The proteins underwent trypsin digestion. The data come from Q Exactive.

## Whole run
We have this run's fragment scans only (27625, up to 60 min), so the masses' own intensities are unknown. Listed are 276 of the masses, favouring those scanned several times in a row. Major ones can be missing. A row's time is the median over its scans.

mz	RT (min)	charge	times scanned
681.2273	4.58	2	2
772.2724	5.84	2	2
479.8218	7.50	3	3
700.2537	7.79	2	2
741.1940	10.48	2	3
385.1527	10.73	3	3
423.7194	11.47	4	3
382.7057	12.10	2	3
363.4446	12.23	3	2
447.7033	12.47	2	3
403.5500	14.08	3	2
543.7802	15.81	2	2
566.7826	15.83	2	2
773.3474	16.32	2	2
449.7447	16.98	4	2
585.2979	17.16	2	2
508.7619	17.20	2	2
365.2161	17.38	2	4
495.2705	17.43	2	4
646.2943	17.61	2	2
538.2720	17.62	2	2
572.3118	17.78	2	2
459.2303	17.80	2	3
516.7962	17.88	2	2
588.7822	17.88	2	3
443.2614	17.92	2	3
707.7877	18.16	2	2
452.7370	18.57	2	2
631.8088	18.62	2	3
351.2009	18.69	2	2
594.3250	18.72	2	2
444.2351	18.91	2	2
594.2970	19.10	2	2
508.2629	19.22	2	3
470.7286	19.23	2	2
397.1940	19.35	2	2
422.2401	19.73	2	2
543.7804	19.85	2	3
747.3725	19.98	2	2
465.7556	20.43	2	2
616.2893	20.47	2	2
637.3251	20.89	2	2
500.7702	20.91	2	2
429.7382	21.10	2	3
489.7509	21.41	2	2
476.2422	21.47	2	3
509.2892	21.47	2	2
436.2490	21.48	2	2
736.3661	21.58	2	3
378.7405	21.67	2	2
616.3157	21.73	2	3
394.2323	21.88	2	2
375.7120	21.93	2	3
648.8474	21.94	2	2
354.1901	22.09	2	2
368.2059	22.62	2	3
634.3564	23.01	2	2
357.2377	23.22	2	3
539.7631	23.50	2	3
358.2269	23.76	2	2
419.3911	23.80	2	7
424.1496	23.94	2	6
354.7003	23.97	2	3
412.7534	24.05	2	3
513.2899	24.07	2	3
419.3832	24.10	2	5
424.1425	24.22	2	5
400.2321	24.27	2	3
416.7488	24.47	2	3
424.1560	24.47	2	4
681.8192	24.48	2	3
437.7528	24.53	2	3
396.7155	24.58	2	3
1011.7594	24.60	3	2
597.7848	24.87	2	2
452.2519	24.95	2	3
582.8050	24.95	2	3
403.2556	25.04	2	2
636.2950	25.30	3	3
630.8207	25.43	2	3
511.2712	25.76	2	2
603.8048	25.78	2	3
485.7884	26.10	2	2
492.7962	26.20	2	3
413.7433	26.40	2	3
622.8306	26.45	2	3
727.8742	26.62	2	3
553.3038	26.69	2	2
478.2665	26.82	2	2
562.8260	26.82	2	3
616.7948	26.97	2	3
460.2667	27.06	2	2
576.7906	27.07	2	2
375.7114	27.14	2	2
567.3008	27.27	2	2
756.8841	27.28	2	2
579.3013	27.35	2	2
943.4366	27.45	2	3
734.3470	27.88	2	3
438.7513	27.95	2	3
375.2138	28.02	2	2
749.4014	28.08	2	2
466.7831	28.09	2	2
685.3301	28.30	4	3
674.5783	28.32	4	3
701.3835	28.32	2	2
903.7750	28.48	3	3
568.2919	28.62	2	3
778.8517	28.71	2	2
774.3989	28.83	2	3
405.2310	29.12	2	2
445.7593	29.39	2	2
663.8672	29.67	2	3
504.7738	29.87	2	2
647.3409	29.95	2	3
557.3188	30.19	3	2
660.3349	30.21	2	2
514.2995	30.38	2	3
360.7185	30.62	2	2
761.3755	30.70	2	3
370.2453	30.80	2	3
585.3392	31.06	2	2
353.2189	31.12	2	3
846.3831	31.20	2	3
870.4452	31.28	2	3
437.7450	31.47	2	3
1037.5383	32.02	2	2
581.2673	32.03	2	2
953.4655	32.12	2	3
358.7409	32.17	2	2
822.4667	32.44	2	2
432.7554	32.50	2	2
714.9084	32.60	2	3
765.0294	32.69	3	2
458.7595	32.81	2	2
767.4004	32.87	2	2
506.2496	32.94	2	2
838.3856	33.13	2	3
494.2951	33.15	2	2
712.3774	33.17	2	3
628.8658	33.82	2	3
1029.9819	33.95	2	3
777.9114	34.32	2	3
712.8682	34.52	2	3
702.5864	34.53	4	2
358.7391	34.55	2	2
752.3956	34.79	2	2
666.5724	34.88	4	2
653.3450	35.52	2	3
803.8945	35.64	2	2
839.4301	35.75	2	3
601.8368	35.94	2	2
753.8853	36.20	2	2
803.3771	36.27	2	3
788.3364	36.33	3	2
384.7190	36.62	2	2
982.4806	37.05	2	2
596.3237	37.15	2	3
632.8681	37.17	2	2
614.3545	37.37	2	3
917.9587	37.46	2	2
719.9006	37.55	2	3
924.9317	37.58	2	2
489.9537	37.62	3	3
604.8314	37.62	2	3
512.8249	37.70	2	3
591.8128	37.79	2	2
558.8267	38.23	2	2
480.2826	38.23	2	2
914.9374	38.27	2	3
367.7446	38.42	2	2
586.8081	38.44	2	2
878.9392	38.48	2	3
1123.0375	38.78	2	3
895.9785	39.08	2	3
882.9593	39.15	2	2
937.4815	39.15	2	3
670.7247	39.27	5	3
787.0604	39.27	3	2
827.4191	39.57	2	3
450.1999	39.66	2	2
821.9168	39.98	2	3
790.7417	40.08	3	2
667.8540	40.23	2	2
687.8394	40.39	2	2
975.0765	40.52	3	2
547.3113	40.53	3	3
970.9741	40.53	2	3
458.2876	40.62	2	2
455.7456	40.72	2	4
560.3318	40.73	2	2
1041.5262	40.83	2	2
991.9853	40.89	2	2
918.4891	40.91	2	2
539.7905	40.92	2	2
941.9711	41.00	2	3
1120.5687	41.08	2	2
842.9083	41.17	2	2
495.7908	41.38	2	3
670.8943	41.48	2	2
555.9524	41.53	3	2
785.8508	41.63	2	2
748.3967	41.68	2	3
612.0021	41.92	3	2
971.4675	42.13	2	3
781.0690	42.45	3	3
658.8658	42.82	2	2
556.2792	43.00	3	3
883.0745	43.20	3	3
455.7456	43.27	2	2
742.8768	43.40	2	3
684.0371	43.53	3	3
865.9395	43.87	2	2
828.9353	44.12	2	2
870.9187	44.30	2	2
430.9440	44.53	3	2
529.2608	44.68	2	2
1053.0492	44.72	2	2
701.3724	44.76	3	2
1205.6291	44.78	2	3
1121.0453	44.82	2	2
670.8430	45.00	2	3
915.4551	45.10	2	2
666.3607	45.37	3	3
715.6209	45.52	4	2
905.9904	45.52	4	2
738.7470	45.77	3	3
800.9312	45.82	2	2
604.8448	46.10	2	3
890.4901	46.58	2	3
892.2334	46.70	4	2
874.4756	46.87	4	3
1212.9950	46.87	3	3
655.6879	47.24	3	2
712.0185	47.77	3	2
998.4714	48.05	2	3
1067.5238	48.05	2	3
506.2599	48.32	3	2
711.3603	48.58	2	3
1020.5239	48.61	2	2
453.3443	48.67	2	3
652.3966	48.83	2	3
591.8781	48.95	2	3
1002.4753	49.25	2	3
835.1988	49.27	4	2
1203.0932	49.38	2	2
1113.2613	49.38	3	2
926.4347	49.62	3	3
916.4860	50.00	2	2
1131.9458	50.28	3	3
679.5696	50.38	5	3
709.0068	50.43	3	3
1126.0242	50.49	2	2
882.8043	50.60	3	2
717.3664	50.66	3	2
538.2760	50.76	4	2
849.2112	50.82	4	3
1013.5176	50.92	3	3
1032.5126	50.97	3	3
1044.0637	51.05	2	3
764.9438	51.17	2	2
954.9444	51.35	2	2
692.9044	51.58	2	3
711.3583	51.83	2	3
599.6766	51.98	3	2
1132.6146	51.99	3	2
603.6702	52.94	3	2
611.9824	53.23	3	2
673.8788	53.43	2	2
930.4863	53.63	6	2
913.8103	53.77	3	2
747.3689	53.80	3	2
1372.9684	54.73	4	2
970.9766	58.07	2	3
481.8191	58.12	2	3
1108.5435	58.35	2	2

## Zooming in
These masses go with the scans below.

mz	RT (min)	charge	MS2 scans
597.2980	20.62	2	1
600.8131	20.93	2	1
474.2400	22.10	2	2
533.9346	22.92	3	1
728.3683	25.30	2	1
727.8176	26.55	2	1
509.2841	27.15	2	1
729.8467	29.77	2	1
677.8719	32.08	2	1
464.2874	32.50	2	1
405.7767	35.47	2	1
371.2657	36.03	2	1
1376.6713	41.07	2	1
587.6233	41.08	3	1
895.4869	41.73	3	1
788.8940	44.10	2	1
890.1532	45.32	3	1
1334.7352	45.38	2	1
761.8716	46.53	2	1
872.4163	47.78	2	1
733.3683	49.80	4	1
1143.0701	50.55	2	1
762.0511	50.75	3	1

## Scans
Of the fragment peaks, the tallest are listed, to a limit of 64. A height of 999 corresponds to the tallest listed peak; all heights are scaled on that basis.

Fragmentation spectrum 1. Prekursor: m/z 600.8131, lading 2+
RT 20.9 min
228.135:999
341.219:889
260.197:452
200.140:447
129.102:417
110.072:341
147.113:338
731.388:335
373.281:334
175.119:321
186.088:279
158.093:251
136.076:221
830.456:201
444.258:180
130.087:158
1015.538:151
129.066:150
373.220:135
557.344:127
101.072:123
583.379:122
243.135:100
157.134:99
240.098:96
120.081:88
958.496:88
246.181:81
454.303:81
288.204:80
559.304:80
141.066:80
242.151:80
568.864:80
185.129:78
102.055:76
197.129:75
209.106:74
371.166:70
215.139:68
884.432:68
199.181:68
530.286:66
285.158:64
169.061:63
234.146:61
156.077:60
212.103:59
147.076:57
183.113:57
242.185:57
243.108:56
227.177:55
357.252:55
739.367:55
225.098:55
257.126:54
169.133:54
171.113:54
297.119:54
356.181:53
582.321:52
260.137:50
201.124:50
Matched peaks:
mz,ion
101.072,immonium Q
158.093,a2
169.061,b2-NH3
175.119,y1
186.088,b2
225.098,b3-H2O
243.108,b3
257.126,internal AGQ
285.158,internal GQV
371.166,b4
373.220,y3
444.258,y4
557.344,y5
731.388,y6
830.456,y7
1015.538,y9
Likeliest peptide: NAGQVC(pam)IAPTR (0.99)

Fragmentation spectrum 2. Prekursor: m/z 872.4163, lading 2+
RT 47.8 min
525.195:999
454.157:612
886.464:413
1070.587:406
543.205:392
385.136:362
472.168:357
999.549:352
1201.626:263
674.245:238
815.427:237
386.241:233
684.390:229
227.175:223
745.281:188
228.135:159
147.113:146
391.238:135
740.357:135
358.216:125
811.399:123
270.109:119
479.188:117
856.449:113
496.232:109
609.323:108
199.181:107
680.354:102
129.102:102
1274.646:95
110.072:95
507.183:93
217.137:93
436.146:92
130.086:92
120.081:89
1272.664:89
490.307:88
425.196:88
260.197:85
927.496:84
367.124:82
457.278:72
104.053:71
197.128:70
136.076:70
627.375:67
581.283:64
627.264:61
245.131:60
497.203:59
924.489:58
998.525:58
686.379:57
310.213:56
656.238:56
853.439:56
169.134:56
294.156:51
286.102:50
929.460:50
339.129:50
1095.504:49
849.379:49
Matched peaks:
mz,ion
104.053,immonium M
110.072,immonium H
129.102,y1-H2O
130.086,y1-NH3
147.113,y1
217.137,internal ML-CO
245.131,internal ML
260.197,y2
270.109,b3
294.156,internal GHV
367.124,b4-H2O
385.136,b4
391.238,y3
425.196,internal MGHV
454.157,b5-H2O
472.168,b5
490.307,y4
525.195,b6-H2O
543.205,b6
656.238,b7-H2O
674.245,b7
680.354,y13++
684.390,y6
745.281,b8
815.427,y7
886.464,y8
999.549,y9
1070.587,y10
1201.626,y11
1272.664,y12
Likeliest peptide: (pyro)-QGTDSAMALAMGHVMLK (0.99)

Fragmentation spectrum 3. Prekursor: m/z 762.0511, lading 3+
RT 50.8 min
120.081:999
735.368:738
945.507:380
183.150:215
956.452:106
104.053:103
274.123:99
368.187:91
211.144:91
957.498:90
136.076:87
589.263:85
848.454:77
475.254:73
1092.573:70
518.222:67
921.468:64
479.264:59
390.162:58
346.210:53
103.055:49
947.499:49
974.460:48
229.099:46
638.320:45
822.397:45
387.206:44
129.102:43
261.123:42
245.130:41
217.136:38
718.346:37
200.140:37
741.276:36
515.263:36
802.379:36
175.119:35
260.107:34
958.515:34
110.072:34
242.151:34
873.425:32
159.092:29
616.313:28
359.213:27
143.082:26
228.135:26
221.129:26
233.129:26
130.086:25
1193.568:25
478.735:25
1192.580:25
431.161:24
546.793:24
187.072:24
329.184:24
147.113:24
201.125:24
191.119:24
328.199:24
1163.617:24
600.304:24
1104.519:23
Matched peaks:
mz,ion
104.053,immonium M
120.081,immonium F
129.102,y1-H2O
130.086,y1-NH3
136.076,immonium Y
143.082,b2
147.113,y1
183.150,internal PI-CO
187.072,internal GE
200.140,y2-H2O
201.125,y2-NH3
211.144,internal PI
217.136,internal FP-CO
233.129,internal PY-CO
242.151,internal LQ
245.130,internal FP
261.123,internal PY
274.123,b3
328.199,y3-H2O
329.184,y3-NH3
346.210,y3
359.213,a4
368.187,y6++
387.206,b4
475.254,y4
515.263,b5
518.222,internal PYEQ
546.793,y9++
589.263,internal PYEQA
600.304,internal PIPYE
616.313,b6
638.320,y5
718.346,y6-NH3
735.368,y6
802.379,b8
848.454,y7
873.425,b9
945.507,y8
956.452,b10-H2O
974.460,b10
1092.573,y9
1104.519,b11-NH3
1163.617,y10
1192.580,b12
Likeliest peptide: AAMLQTGEATFAFPIPYEQAK (0.99)

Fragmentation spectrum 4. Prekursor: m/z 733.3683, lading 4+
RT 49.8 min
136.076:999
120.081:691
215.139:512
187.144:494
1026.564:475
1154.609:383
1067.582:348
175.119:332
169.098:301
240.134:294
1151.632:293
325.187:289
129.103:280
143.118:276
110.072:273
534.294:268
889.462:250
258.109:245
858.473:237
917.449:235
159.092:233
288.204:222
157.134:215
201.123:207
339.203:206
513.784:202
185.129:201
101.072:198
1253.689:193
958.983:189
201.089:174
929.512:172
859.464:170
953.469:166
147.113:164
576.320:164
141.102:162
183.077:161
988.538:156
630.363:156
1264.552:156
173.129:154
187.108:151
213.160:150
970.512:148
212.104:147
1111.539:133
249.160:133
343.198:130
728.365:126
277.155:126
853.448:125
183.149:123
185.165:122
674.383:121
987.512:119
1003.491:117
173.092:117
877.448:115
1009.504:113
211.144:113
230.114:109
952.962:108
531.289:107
Matched peaks:
mz,ion
101.072,immonium Q
110.072,immonium H
136.076,immonium Y
173.092,a2
175.119,y1
183.077,b2-H2O
201.089,b2
230.114,a3
240.134,internal PAA
258.109,b3
339.203,internal AGIP
889.462,y7
917.449,y15++
952.962,y16++
953.469,y16++ isotope
988.538,y8
1003.491,y17++
Likeliest peptide: EAGIPAAVSQTAGTYVC(pam)NHVMYGLLHR via the M+1 peak (0.85)

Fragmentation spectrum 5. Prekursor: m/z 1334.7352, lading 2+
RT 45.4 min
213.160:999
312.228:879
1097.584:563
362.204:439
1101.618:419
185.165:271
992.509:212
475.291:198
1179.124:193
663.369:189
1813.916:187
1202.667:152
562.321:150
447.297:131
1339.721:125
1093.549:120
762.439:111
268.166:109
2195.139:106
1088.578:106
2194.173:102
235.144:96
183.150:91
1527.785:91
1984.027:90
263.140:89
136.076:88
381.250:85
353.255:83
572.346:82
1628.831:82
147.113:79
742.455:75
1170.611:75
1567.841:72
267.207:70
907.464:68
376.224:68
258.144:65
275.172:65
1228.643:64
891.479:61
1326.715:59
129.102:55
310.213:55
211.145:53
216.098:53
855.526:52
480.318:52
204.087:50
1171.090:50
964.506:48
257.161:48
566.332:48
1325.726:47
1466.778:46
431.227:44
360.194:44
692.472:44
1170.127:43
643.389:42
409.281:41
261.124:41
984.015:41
Matched peaks:
mz,ion
129.102,y1-H2O
136.076,immonium Y
147.113,y1
183.150,internal PI-CO
185.165,a2
211.145,internal PI
213.160,b2
216.098,internal SQ
235.144,internal VY-CO
257.161,y2-H2O
258.144,y2-NH3
261.124,internal YP
263.140,internal VY
268.166,internal PIG
275.172,y2
312.228,b3
360.194,internal VYP
362.204,y3
376.224,internal IVY
381.250,internal PIGI
431.227,internal YPIG
447.297,a4
475.291,b4
562.321,y5
566.332,internal PIGIGQ
572.346,b5
663.369,y6
742.455,b7
762.439,y7
855.526,b8
891.479,y8
907.464,y17++
992.509,y19++
1088.578,b21-H2O++
1097.584,b21++
1101.618,y10
1170.611,y22-NH3++
1179.124,y22++
1202.667,y11
1228.643,y23++
1325.726,precursor-H2O++
1339.721,y12
1466.778,b14
1527.785,y14
1567.841,b15
1628.831,y15
1813.916,y17
1984.027,y19
2194.173,b21
Likeliest peptide: VIVYPIGIGQTGMHTPLEVTSISQK (0.90)

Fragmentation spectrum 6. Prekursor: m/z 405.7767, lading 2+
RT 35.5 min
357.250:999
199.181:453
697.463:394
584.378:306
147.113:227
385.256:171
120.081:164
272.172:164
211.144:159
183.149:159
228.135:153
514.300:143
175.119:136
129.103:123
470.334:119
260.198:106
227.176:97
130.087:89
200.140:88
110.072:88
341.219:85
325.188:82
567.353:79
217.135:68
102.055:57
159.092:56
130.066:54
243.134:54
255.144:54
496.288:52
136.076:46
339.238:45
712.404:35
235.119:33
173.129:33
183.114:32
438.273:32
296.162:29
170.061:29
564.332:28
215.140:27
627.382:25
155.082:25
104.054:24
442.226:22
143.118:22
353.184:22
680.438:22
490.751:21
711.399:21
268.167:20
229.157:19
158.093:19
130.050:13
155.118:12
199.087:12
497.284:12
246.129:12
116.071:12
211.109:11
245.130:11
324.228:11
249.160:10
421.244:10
Matched peaks:
mz,ion
129.103,y1-H2O
130.087,y1-NH3
147.113,y1
183.149,internal LP-CO
199.181,a2
200.140,internal LN-CO
211.144,internal LP
227.176,b2
228.135,internal LN
260.198,y2
324.228,internal LPL
325.188,internal NLP
339.238,y3-H2O
341.219,b3
357.250,y3
438.273,internal LNLP
470.334,y4
567.353,y5-NH3
584.378,y5
680.438,y6-NH3
697.463,y6
Likeliest peptide: LLNLPLK (0.50); alternatively ILNLPLK (0.50)
The sequence fits with Ile and with Leu.

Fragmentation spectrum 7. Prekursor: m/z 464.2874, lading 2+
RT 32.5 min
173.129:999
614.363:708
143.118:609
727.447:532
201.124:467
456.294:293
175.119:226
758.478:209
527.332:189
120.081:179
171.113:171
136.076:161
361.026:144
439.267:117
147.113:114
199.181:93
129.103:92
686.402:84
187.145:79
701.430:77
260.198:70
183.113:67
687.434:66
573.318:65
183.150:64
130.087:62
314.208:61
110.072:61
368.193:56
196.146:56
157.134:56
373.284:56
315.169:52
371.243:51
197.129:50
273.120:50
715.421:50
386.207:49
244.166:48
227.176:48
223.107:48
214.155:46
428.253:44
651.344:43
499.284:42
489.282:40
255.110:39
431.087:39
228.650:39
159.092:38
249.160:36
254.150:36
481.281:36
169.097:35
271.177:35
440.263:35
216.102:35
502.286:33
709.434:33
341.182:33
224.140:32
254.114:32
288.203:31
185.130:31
Matched peaks:
mz,ion
157.134,internal AL-CO
169.097,internal AP
173.129,a2
175.119,y1
183.113,b2-H2O
185.130,internal AL
199.181,internal LL-CO
201.124,b2
227.176,internal LL
228.650,y4++
271.177,y2-NH3
288.203,y2
314.208,b3
439.267,y4-NH3
456.294,y4
527.332,y5
614.363,y6
709.434,y7-H2O
727.447,y7
Likeliest peptide: SLLSAPALR (0.99)

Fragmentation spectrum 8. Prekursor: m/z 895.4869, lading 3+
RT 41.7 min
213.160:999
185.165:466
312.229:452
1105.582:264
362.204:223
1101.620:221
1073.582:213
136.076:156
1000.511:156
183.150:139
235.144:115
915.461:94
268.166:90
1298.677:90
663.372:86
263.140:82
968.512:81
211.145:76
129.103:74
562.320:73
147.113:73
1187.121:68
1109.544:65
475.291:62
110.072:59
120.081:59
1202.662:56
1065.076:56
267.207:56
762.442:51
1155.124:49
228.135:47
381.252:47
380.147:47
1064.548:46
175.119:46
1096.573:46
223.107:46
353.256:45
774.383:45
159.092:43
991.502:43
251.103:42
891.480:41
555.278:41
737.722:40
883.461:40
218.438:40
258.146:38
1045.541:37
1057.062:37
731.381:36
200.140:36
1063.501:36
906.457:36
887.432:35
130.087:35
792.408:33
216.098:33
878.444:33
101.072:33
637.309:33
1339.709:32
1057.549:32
Relative to scan 5, the neutral mass is about 15.98 Da heavier. The peaks in common include scan 5's y3, y5, y6, y7, y8, y10, y11 and y12. Shifted by that mass, divided by the ion's charge: that scan's b21++ to 1105.582, y17++ to 915.461, y19++ to 1000.511, y22++ to 1187.121.
Matched peaks:
mz,ion
101.072,immonium Q
110.072,immonium H
129.103,y1-H2O
130.087,y1-NH3
136.076,immonium Y
147.113,y1
183.150,internal PI-CO
185.165,a2
211.145,internal PI
213.160,b2
216.098,internal SQ
228.135,internal GIG
235.144,internal VY-CO
258.146,y2-NH3
263.140,internal VY
268.166,internal PIG
312.229,b3
362.204,y3
381.252,internal PIGI
475.291,b4
562.320,y5
663.372,y6
762.442,y7
792.408,b15++
878.444,y16-NH3++
883.461,y17-CH4SO++
891.480,y8
906.457,y17-H2O++
915.461,y17++
968.512,y19-CH4SO++
991.502,y19-H2O++
1000.511,y19++
1057.062,y20++
1096.573,b21-H2O++
1101.620,y10
1105.582,b21++
1187.121,y22++
1202.662,y11
1339.709,y12
Likeliest peptide: VIVYPIGIGQTGM(ox)HTPLEVTSISQK (0.99)

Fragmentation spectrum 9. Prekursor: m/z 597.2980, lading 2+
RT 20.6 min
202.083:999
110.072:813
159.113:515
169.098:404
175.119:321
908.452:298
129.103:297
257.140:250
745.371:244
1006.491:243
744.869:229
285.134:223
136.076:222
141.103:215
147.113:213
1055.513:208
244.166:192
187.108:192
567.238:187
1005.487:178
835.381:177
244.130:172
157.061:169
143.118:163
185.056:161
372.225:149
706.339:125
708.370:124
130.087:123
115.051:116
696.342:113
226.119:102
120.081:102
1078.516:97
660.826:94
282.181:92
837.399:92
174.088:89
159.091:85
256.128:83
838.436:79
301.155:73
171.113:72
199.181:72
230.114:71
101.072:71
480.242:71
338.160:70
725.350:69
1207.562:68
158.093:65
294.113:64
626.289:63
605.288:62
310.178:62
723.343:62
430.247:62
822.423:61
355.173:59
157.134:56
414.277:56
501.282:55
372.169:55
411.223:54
Matched peaks: nothing assigned
Likeliest peptide: unknown

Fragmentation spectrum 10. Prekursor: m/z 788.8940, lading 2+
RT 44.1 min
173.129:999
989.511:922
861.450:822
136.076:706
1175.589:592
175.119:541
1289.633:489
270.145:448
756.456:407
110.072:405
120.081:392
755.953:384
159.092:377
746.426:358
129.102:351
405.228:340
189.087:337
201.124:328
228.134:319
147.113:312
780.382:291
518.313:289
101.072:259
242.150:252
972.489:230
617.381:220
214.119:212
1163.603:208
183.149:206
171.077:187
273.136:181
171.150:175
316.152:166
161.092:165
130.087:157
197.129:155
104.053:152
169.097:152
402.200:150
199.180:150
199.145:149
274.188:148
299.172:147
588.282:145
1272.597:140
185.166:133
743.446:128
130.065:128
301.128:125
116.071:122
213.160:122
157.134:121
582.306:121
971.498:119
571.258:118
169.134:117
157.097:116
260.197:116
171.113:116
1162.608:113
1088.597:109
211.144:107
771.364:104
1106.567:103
Matched peaks:
mz,ion
101.072,immonium Q
104.053,immonium M
159.092,immonium W
161.092,a2
171.077,b2-H2O
173.129,internal TV-CO
175.119,y1
185.166,internal VL-CO
189.087,b2
201.124,internal TV
213.160,internal VL
214.119,internal VN
270.145,b3-H2O
273.136,internal NW-CO
274.188,y2
301.128,internal NW
402.200,b4
405.228,y3
518.313,y4
588.282,b5
617.381,y5
746.426,y6
780.382,precursor-NH3++
861.450,y7
971.498,y8-H2O
972.489,y8-NH3
989.511,y8
1175.589,y9
1272.597,y10-NH3
1289.633,y10
Likeliest peptide: STVNWQDEVLMVR (0.99)

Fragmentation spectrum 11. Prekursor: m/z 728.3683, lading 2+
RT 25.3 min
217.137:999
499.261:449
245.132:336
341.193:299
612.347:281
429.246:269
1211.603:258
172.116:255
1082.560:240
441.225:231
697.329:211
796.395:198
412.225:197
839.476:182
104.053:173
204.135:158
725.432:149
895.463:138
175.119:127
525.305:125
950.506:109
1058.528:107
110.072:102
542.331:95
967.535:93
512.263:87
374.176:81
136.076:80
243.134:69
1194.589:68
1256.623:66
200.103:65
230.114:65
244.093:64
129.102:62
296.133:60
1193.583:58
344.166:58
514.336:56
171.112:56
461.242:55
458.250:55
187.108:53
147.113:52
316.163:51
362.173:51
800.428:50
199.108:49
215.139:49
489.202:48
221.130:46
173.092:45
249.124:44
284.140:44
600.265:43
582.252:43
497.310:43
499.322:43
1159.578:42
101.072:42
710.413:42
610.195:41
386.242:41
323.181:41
Matched peaks:
mz,ion
101.072,immonium Q
104.053,immonium M
110.072,immonium H
129.102,y1-H2O
147.113,y1
187.108,y2-NH3
204.135,y2
215.139,internal LE-CO
217.137,a2
243.134,internal LE
244.093,internal DQ
245.132,b2
296.133,internal SAH
323.181,y3-H2O
341.193,y3
374.176,b3
489.202,b4
499.261,y5
612.347,y6
725.432,y7
839.476,y8
950.506,y9-NH3
967.535,y9
1082.560,y10
1193.583,y11-H2O
1194.589,y11-H2O isotope
1211.603,y11
Likeliest peptide: MLEDQNLISAHGK (0.99)

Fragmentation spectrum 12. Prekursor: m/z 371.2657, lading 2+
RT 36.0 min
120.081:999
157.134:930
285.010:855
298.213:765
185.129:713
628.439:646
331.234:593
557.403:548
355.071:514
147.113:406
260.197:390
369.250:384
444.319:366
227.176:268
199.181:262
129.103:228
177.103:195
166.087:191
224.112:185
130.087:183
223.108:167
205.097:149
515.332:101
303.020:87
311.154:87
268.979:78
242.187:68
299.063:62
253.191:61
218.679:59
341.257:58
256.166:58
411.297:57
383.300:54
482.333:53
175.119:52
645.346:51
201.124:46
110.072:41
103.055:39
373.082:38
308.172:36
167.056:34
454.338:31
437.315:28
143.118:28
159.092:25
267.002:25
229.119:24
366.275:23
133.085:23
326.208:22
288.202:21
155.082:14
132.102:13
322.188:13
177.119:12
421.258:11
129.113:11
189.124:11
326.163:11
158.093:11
Matched peaks:
mz,ion
129.103,y1-H2O
130.087,y1-NH3
147.113,y1
157.134,a2
185.129,b2
199.181,internal LI-CO
227.176,internal LI
242.187,y2-H2O
260.197,y2
298.213,b3
331.234,y3
369.250,internal ALIA
383.300,a4
411.297,b4
444.319,y4
454.338,a5
482.333,b5
557.403,y5
628.439,y6
Likeliest peptide: LALIALK (0.90)

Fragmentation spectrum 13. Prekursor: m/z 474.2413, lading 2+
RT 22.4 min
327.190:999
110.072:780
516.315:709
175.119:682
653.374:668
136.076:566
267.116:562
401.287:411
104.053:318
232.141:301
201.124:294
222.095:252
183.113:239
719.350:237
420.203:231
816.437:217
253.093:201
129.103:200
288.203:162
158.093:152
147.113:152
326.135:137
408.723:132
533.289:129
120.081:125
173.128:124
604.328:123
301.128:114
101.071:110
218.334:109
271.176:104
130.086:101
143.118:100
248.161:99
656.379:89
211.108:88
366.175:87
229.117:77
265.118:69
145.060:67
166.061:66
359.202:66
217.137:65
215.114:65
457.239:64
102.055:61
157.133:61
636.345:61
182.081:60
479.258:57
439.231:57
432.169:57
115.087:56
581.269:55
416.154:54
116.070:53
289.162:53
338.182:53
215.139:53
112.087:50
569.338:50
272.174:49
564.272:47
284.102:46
Matched peaks:
mz,ion
104.053,immonium M
110.072,immonium H
112.087,immonium R-NH3
136.076,immonium Y
158.093,y1-NH3
175.119,y1
201.124,internal DL-CO
229.117,internal DL
253.093,internal HD
267.116,a2
271.176,y2-NH3
288.203,y2
301.128,internal YH
327.190,y5++
366.175,internal HDL
401.287,y3
408.723,y6++
416.154,internal YHD
432.169,b3
516.315,y4
636.345,y5-NH3
653.374,y5
816.437,y6
Likeliest peptide: MYHDLIR (0.99)

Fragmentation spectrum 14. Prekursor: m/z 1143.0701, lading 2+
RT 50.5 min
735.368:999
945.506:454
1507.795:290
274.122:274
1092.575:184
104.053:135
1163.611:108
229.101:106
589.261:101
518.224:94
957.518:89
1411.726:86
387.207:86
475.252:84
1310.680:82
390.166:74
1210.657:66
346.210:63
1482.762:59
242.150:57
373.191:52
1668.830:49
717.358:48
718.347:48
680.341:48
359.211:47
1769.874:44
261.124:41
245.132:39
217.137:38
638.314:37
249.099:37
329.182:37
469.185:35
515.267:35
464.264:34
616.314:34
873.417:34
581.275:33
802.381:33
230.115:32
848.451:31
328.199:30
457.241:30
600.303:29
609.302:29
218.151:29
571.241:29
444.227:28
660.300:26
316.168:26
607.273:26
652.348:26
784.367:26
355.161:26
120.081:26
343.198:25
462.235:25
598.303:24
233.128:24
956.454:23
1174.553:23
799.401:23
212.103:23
Matched peaks:
mz,ion
104.053,immonium M
120.081,immonium F
212.103,internal QT-H2O
217.137,internal ML-CO
218.151,y2
230.115,internal QT
233.128,internal PY-CO
242.150,internal LQ
245.132,internal ML
261.124,internal PY
274.122,b3
316.168,internal AML
328.199,y3-H2O
329.182,y3-NH3
343.198,internal LQT
346.210,y3
359.211,a4
373.191,internal MLQ
387.207,b4
390.166,internal PYE
444.227,internal AMLQ
457.241,y4-H2O
475.252,y4
515.267,b5
518.224,internal PYEQ
589.261,internal PYEQA
598.303,b6-H2O
600.303,internal PIPYE
616.314,b6
638.314,y5
717.358,y6-H2O
718.347,y6-NH3
735.368,y6
784.367,b8-H2O
802.381,b8
848.451,y7
873.417,b9
945.506,y8
956.454,b10-H2O
1092.575,y9
1163.611,y10
1174.553,b12-H2O
1310.680,y11
1411.726,y12
1482.762,y13
1668.830,y15
1769.874,y16
Likeliest peptide: AAMLQTGEATFAFPIPYEQAK via the M+1 peak (0.99)

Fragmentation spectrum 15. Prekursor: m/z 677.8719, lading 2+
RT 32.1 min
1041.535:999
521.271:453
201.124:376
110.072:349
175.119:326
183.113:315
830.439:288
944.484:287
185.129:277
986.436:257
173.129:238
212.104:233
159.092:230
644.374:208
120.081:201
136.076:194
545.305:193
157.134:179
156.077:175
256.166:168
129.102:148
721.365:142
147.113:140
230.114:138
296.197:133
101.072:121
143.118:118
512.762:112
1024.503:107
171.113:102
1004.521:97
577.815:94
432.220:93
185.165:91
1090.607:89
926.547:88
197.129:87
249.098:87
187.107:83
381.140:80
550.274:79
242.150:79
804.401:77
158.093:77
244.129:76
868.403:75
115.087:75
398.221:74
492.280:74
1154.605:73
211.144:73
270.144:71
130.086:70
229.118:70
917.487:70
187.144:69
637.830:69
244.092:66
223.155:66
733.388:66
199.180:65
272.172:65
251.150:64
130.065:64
Matched peaks:
mz,ion
101.072,immonium Q
158.093,y1-NH3
173.129,a2
175.119,y1
183.113,b2-H2O
201.124,b2
211.144,internal LP
212.104,internal PN
229.118,internal EV
242.150,internal LQ
296.197,b3-H2O
432.220,y3
512.762,y9-NH3++
521.271,y9++
545.305,y4
577.815,y10++
644.374,y5
830.439,y7
944.484,y8
1024.503,y9-NH3
1041.535,y9
Likeliest peptide: VTLPNGEVLQER (0.99)

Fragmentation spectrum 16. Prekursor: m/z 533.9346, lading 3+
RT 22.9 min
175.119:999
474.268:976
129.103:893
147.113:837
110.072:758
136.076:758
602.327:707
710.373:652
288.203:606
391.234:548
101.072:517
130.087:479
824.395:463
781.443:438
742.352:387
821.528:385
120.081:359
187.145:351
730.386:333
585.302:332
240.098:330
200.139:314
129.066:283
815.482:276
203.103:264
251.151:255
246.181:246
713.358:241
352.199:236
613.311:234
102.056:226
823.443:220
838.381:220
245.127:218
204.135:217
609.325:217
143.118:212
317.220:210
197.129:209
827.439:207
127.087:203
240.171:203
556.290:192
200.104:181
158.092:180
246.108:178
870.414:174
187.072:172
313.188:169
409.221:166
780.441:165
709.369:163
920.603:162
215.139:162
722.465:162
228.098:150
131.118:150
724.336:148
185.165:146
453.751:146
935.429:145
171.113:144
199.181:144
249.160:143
Matched peaks:
mz,ion
101.072,immonium Q
102.056,immonium E
110.072,immonium H
120.081,immonium F
158.092,y1-NH3
175.119,y1
187.145,a2
197.129,b2-H2O
215.139,b2
288.203,y2
352.199,b3
409.221,b4
474.268,y4
556.290,b5
585.302,y5-NH3
602.327,y5
613.311,b6
713.358,y6-NH3
724.336,b7-H2O
730.386,y6
742.352,b7
870.414,b8
Likeliest peptide: TLHGFGEQQQGELR (0.99)
Probably co-isolated: SGTLTYEAVK/2 at m/z 534.78, with y1 147.113, b3 246.108, y2 246.181, y3 317.220, y5 609.325, y6 710.373

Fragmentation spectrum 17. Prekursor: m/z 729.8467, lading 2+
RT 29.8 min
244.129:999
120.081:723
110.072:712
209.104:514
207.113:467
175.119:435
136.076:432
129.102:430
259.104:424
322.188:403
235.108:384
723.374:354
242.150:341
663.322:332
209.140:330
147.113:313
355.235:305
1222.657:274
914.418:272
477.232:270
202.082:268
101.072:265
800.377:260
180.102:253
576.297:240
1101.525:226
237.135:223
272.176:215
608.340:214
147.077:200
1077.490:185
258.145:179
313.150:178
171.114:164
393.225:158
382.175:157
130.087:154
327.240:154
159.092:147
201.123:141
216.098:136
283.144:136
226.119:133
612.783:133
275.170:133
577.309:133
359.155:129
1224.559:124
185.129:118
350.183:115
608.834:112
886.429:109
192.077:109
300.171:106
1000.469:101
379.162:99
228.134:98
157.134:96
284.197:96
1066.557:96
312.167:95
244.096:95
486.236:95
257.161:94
Matched peaks:
mz,ion
101.072,immonium Q
120.081,immonium F
129.102,y1-H2O
130.087,y1-NH3
136.076,immonium Y
147.113,y1
202.082,b2
257.161,y2-H2O
258.145,y2-NH3
259.104,b3
275.170,y2
379.162,internal TNY
477.232,y4
576.297,y5
723.374,y6
886.429,y7
1000.469,y8
1101.525,y9
Likeliest peptide: SNGVTNYFVSDQK (0.99)

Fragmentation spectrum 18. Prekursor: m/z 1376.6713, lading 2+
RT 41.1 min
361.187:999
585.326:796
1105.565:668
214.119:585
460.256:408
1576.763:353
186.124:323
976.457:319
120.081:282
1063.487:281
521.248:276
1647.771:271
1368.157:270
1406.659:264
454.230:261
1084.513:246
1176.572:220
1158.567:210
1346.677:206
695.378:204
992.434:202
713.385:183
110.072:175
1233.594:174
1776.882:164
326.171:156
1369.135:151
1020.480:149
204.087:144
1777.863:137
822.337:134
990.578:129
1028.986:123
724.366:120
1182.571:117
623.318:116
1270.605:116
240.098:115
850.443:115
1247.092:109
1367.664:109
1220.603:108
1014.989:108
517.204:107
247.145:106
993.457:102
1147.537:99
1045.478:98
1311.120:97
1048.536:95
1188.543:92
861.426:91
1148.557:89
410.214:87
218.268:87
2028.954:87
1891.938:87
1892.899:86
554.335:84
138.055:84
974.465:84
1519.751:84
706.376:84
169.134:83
Matched peaks: nothing assigned
Likeliest peptide: no reliable match

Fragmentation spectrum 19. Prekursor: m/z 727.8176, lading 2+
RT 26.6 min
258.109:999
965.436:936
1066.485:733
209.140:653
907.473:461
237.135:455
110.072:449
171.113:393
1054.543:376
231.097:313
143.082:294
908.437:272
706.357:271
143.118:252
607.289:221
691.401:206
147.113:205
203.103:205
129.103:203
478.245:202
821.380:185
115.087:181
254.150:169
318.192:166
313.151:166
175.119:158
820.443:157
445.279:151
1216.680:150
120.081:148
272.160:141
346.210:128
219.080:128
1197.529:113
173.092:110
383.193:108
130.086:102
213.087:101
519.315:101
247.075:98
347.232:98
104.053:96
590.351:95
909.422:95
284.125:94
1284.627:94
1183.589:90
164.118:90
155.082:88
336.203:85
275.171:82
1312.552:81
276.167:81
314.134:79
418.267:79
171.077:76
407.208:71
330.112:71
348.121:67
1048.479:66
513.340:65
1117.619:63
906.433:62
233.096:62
Matched peaks:
mz,ion
104.053,immonium M
115.087,a2
143.082,b2
175.119,y1
258.109,b3
276.167,y2
330.112,internal DMT-H2O
348.121,internal DMT
407.208,y3
478.245,y4
607.289,y5
706.357,y6
821.380,y7
965.436,y9
1048.479,y10-H2O
1066.485,y10
1197.529,y11
1312.552,y12
Likeliest peptide: AADMTGSDVEAMTR (0.99)
Probably co-isolated: VATEFSETATATVK/2 at m/z 727.87, with y1 147.113, b2 171.113, b3 272.160, y3 347.232, y4 418.267, y5 519.315, y6 590.351, y7 691.401, y8 820.443, y9 907.473, y10 1054.543, y11 1183.589, y12 1284.627

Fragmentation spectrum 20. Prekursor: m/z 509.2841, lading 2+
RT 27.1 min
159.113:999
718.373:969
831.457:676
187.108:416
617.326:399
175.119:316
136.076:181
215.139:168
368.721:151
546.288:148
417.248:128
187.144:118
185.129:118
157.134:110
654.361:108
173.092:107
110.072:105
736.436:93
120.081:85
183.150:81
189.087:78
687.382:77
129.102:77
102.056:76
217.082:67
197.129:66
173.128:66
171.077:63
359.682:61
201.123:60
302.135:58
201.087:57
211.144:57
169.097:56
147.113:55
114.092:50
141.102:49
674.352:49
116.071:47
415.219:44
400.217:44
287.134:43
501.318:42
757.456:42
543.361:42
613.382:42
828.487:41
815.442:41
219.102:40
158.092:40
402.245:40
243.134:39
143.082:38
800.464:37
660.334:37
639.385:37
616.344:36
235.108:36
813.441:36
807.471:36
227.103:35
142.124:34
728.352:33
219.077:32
Matched peaks:
mz,ion
102.056,immonium E
158.092,y1-NH3
159.113,a2
169.097,b2-H2O
173.092,internal TA
175.119,y1
187.108,b2
187.144,internal IT-CO
197.129,internal IT-H2O
201.087,internal AE
215.139,internal IT
243.134,internal EI
287.134,y2-NH3
302.135,internal TAE
400.217,y3-NH3
415.219,internal ITAE
417.248,y3
546.288,y4
617.326,y5
718.373,y6
813.441,y7-H2O
831.457,y7
Likeliest peptide: SVITAEIER (0.99)

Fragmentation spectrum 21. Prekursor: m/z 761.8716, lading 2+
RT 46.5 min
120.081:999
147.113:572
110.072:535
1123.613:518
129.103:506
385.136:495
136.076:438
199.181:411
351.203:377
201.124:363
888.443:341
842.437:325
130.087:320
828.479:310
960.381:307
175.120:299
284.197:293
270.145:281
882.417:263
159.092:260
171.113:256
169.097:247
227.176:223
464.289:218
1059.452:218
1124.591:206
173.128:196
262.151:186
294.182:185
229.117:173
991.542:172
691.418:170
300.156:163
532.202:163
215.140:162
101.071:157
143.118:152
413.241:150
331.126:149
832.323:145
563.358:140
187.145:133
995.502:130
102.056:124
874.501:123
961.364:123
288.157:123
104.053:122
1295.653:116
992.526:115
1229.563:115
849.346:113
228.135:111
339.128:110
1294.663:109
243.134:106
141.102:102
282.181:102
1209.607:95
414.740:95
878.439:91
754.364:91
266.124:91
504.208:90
Matched peaks:
mz,ion
101.071,immonium Q
110.072,immonium H
120.081,immonium F
129.103,y1-H2O
130.087,y1-NH3
136.076,immonium Y
143.118,internal LG-CO
147.113,y1
171.113,internal LG
228.135,internal QV
266.124,internal HQ
294.182,y2
351.203,y3
385.136,b4
414.740,y7++
464.289,y4
504.208,a5
532.202,b5
563.358,y5
691.418,y6
828.479,y7
832.323,b7
960.381,b8
991.542,y8
1059.452,b9
1229.563,b11
Likeliest peptide: (pyro)-QSADFYHQVLGFK (0.99)

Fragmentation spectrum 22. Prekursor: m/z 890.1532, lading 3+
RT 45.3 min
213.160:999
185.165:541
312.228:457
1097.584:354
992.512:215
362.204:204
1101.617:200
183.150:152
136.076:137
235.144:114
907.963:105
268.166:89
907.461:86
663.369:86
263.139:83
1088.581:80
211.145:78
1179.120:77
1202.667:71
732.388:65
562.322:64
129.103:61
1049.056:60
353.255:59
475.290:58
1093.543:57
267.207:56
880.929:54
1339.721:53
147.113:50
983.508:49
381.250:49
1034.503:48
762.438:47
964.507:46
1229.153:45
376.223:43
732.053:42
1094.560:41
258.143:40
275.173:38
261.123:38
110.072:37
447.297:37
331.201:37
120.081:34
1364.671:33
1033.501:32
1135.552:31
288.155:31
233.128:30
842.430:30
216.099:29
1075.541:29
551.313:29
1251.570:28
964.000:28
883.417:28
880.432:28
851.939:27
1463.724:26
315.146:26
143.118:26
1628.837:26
Same neutral mass as scan 5, in a different charge state and at about the same time. Shared peaks include that scan's y7, y10, y11, y12, y15, y17++, y19++ and y22++.
Matched peaks:
mz,ion
110.072,immonium H
129.103,y1-H2O
136.076,immonium Y
147.113,y1
183.150,internal PI-CO
185.165,a2
211.145,internal PI
213.160,b2
216.099,internal SQ
233.128,internal YP-CO
235.144,internal VY-CO
258.143,y2-NH3
261.123,internal YP
263.139,internal VY
268.166,internal PIG
275.173,y2
288.155,internal VTS
312.228,b3
362.204,y3
376.223,internal IVY
381.250,internal PIGI
447.297,a4
475.290,b4
551.313,y10++
562.322,y5
663.369,y6
762.438,y7
907.461,y17++
907.963,y17++ isotope
964.000,y18++
964.507,y18++ isotope
983.508,y19-H2O++
992.512,y19++
1049.056,y20++
1088.581,b21-H2O++
1097.584,b21++
1101.617,y10
1179.120,y22++
1202.667,y11
1339.721,y12
1628.837,y15
Likeliest peptide: VIVYPIGIGQTGMHTPLEVTSISQK (0.99)

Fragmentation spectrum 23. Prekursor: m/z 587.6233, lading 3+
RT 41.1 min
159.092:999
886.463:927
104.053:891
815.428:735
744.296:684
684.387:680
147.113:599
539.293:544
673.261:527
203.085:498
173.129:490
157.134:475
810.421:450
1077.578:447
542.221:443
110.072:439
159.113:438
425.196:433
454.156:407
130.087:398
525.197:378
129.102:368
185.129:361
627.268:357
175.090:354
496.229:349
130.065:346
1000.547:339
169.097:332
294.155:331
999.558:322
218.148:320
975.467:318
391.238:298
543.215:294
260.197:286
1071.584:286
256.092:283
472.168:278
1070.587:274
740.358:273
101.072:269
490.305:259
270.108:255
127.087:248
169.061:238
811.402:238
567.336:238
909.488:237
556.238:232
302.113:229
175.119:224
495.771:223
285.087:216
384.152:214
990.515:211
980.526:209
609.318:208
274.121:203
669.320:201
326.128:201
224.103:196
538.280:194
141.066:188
Compared with scan 2, the neutral mass is about 17.03 Da heavier. The peaks in common include that scan's y2, y3, y4, y6, y7, y8, y9 and y10.
Matched peaks:
mz,ion
101.072,a1
104.053,immonium M
110.072,immonium H
129.102,y1-H2O
130.087,y1-NH3
147.113,y1
157.134,internal AL-CO
169.061,b2-NH3
175.090,internal AM-CO
185.129,internal AL
203.085,internal AM
260.197,y2
270.108,b3-NH3
274.121,internal AMA
294.155,internal GHV
326.128,internal MGH
384.152,b4-H2O
391.238,y3
425.196,internal MGHV
472.168,b5-NH3
490.305,y4
542.221,b6-H2O
673.261,b7-H2O
684.387,y6
744.296,b8-H2O
815.428,y7
886.463,y8
999.558,y9
1070.587,y10
1071.584,y10 isotope
Likeliest peptide: QGTDSAMALAMGHVMLK (0.99)

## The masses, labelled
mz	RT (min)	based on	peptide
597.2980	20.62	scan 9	unlabelled
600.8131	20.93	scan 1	NAGQVC(pam)IAPTR
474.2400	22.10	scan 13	MYHDLIR
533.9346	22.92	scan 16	TLHGFGEQQQGELR
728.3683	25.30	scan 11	MLEDQNLISAHGK
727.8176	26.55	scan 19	AADMTGSDVEAMTR
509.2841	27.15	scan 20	SVITAEIER
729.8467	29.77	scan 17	SNGVTNYFVSDQK
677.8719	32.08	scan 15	VTLPNGEVLQER
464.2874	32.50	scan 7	SLLSAPALR
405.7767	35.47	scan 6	LLNLPLK (I or L uncertain)
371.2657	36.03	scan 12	LALIALK
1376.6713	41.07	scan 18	unlabelled
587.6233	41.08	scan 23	QGTDSAMALAMGHVMLK
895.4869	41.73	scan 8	VIVYPIGIGQTGM(ox)HTPLEVTSISQK
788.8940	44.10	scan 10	STVNWQDEVLMVR
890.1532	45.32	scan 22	VIVYPIGIGQTGMHTPLEVTSISQK
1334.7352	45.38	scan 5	VIVYPIGIGQTGMHTPLEVTSISQK
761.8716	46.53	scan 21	(pyro)-QSADFYHQVLGFK
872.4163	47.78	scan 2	(pyro)-QGTDSAMALAMGHVMLK
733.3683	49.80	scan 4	EAGIPAAVSQTAGTYVC(pam)NHVMYGLLHR via the M+1 peak
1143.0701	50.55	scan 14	AAMLQTGEATFAFPIPYEQAK via the M+1 peak
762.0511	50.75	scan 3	AAMLQTGEATFAFPIPYEQAK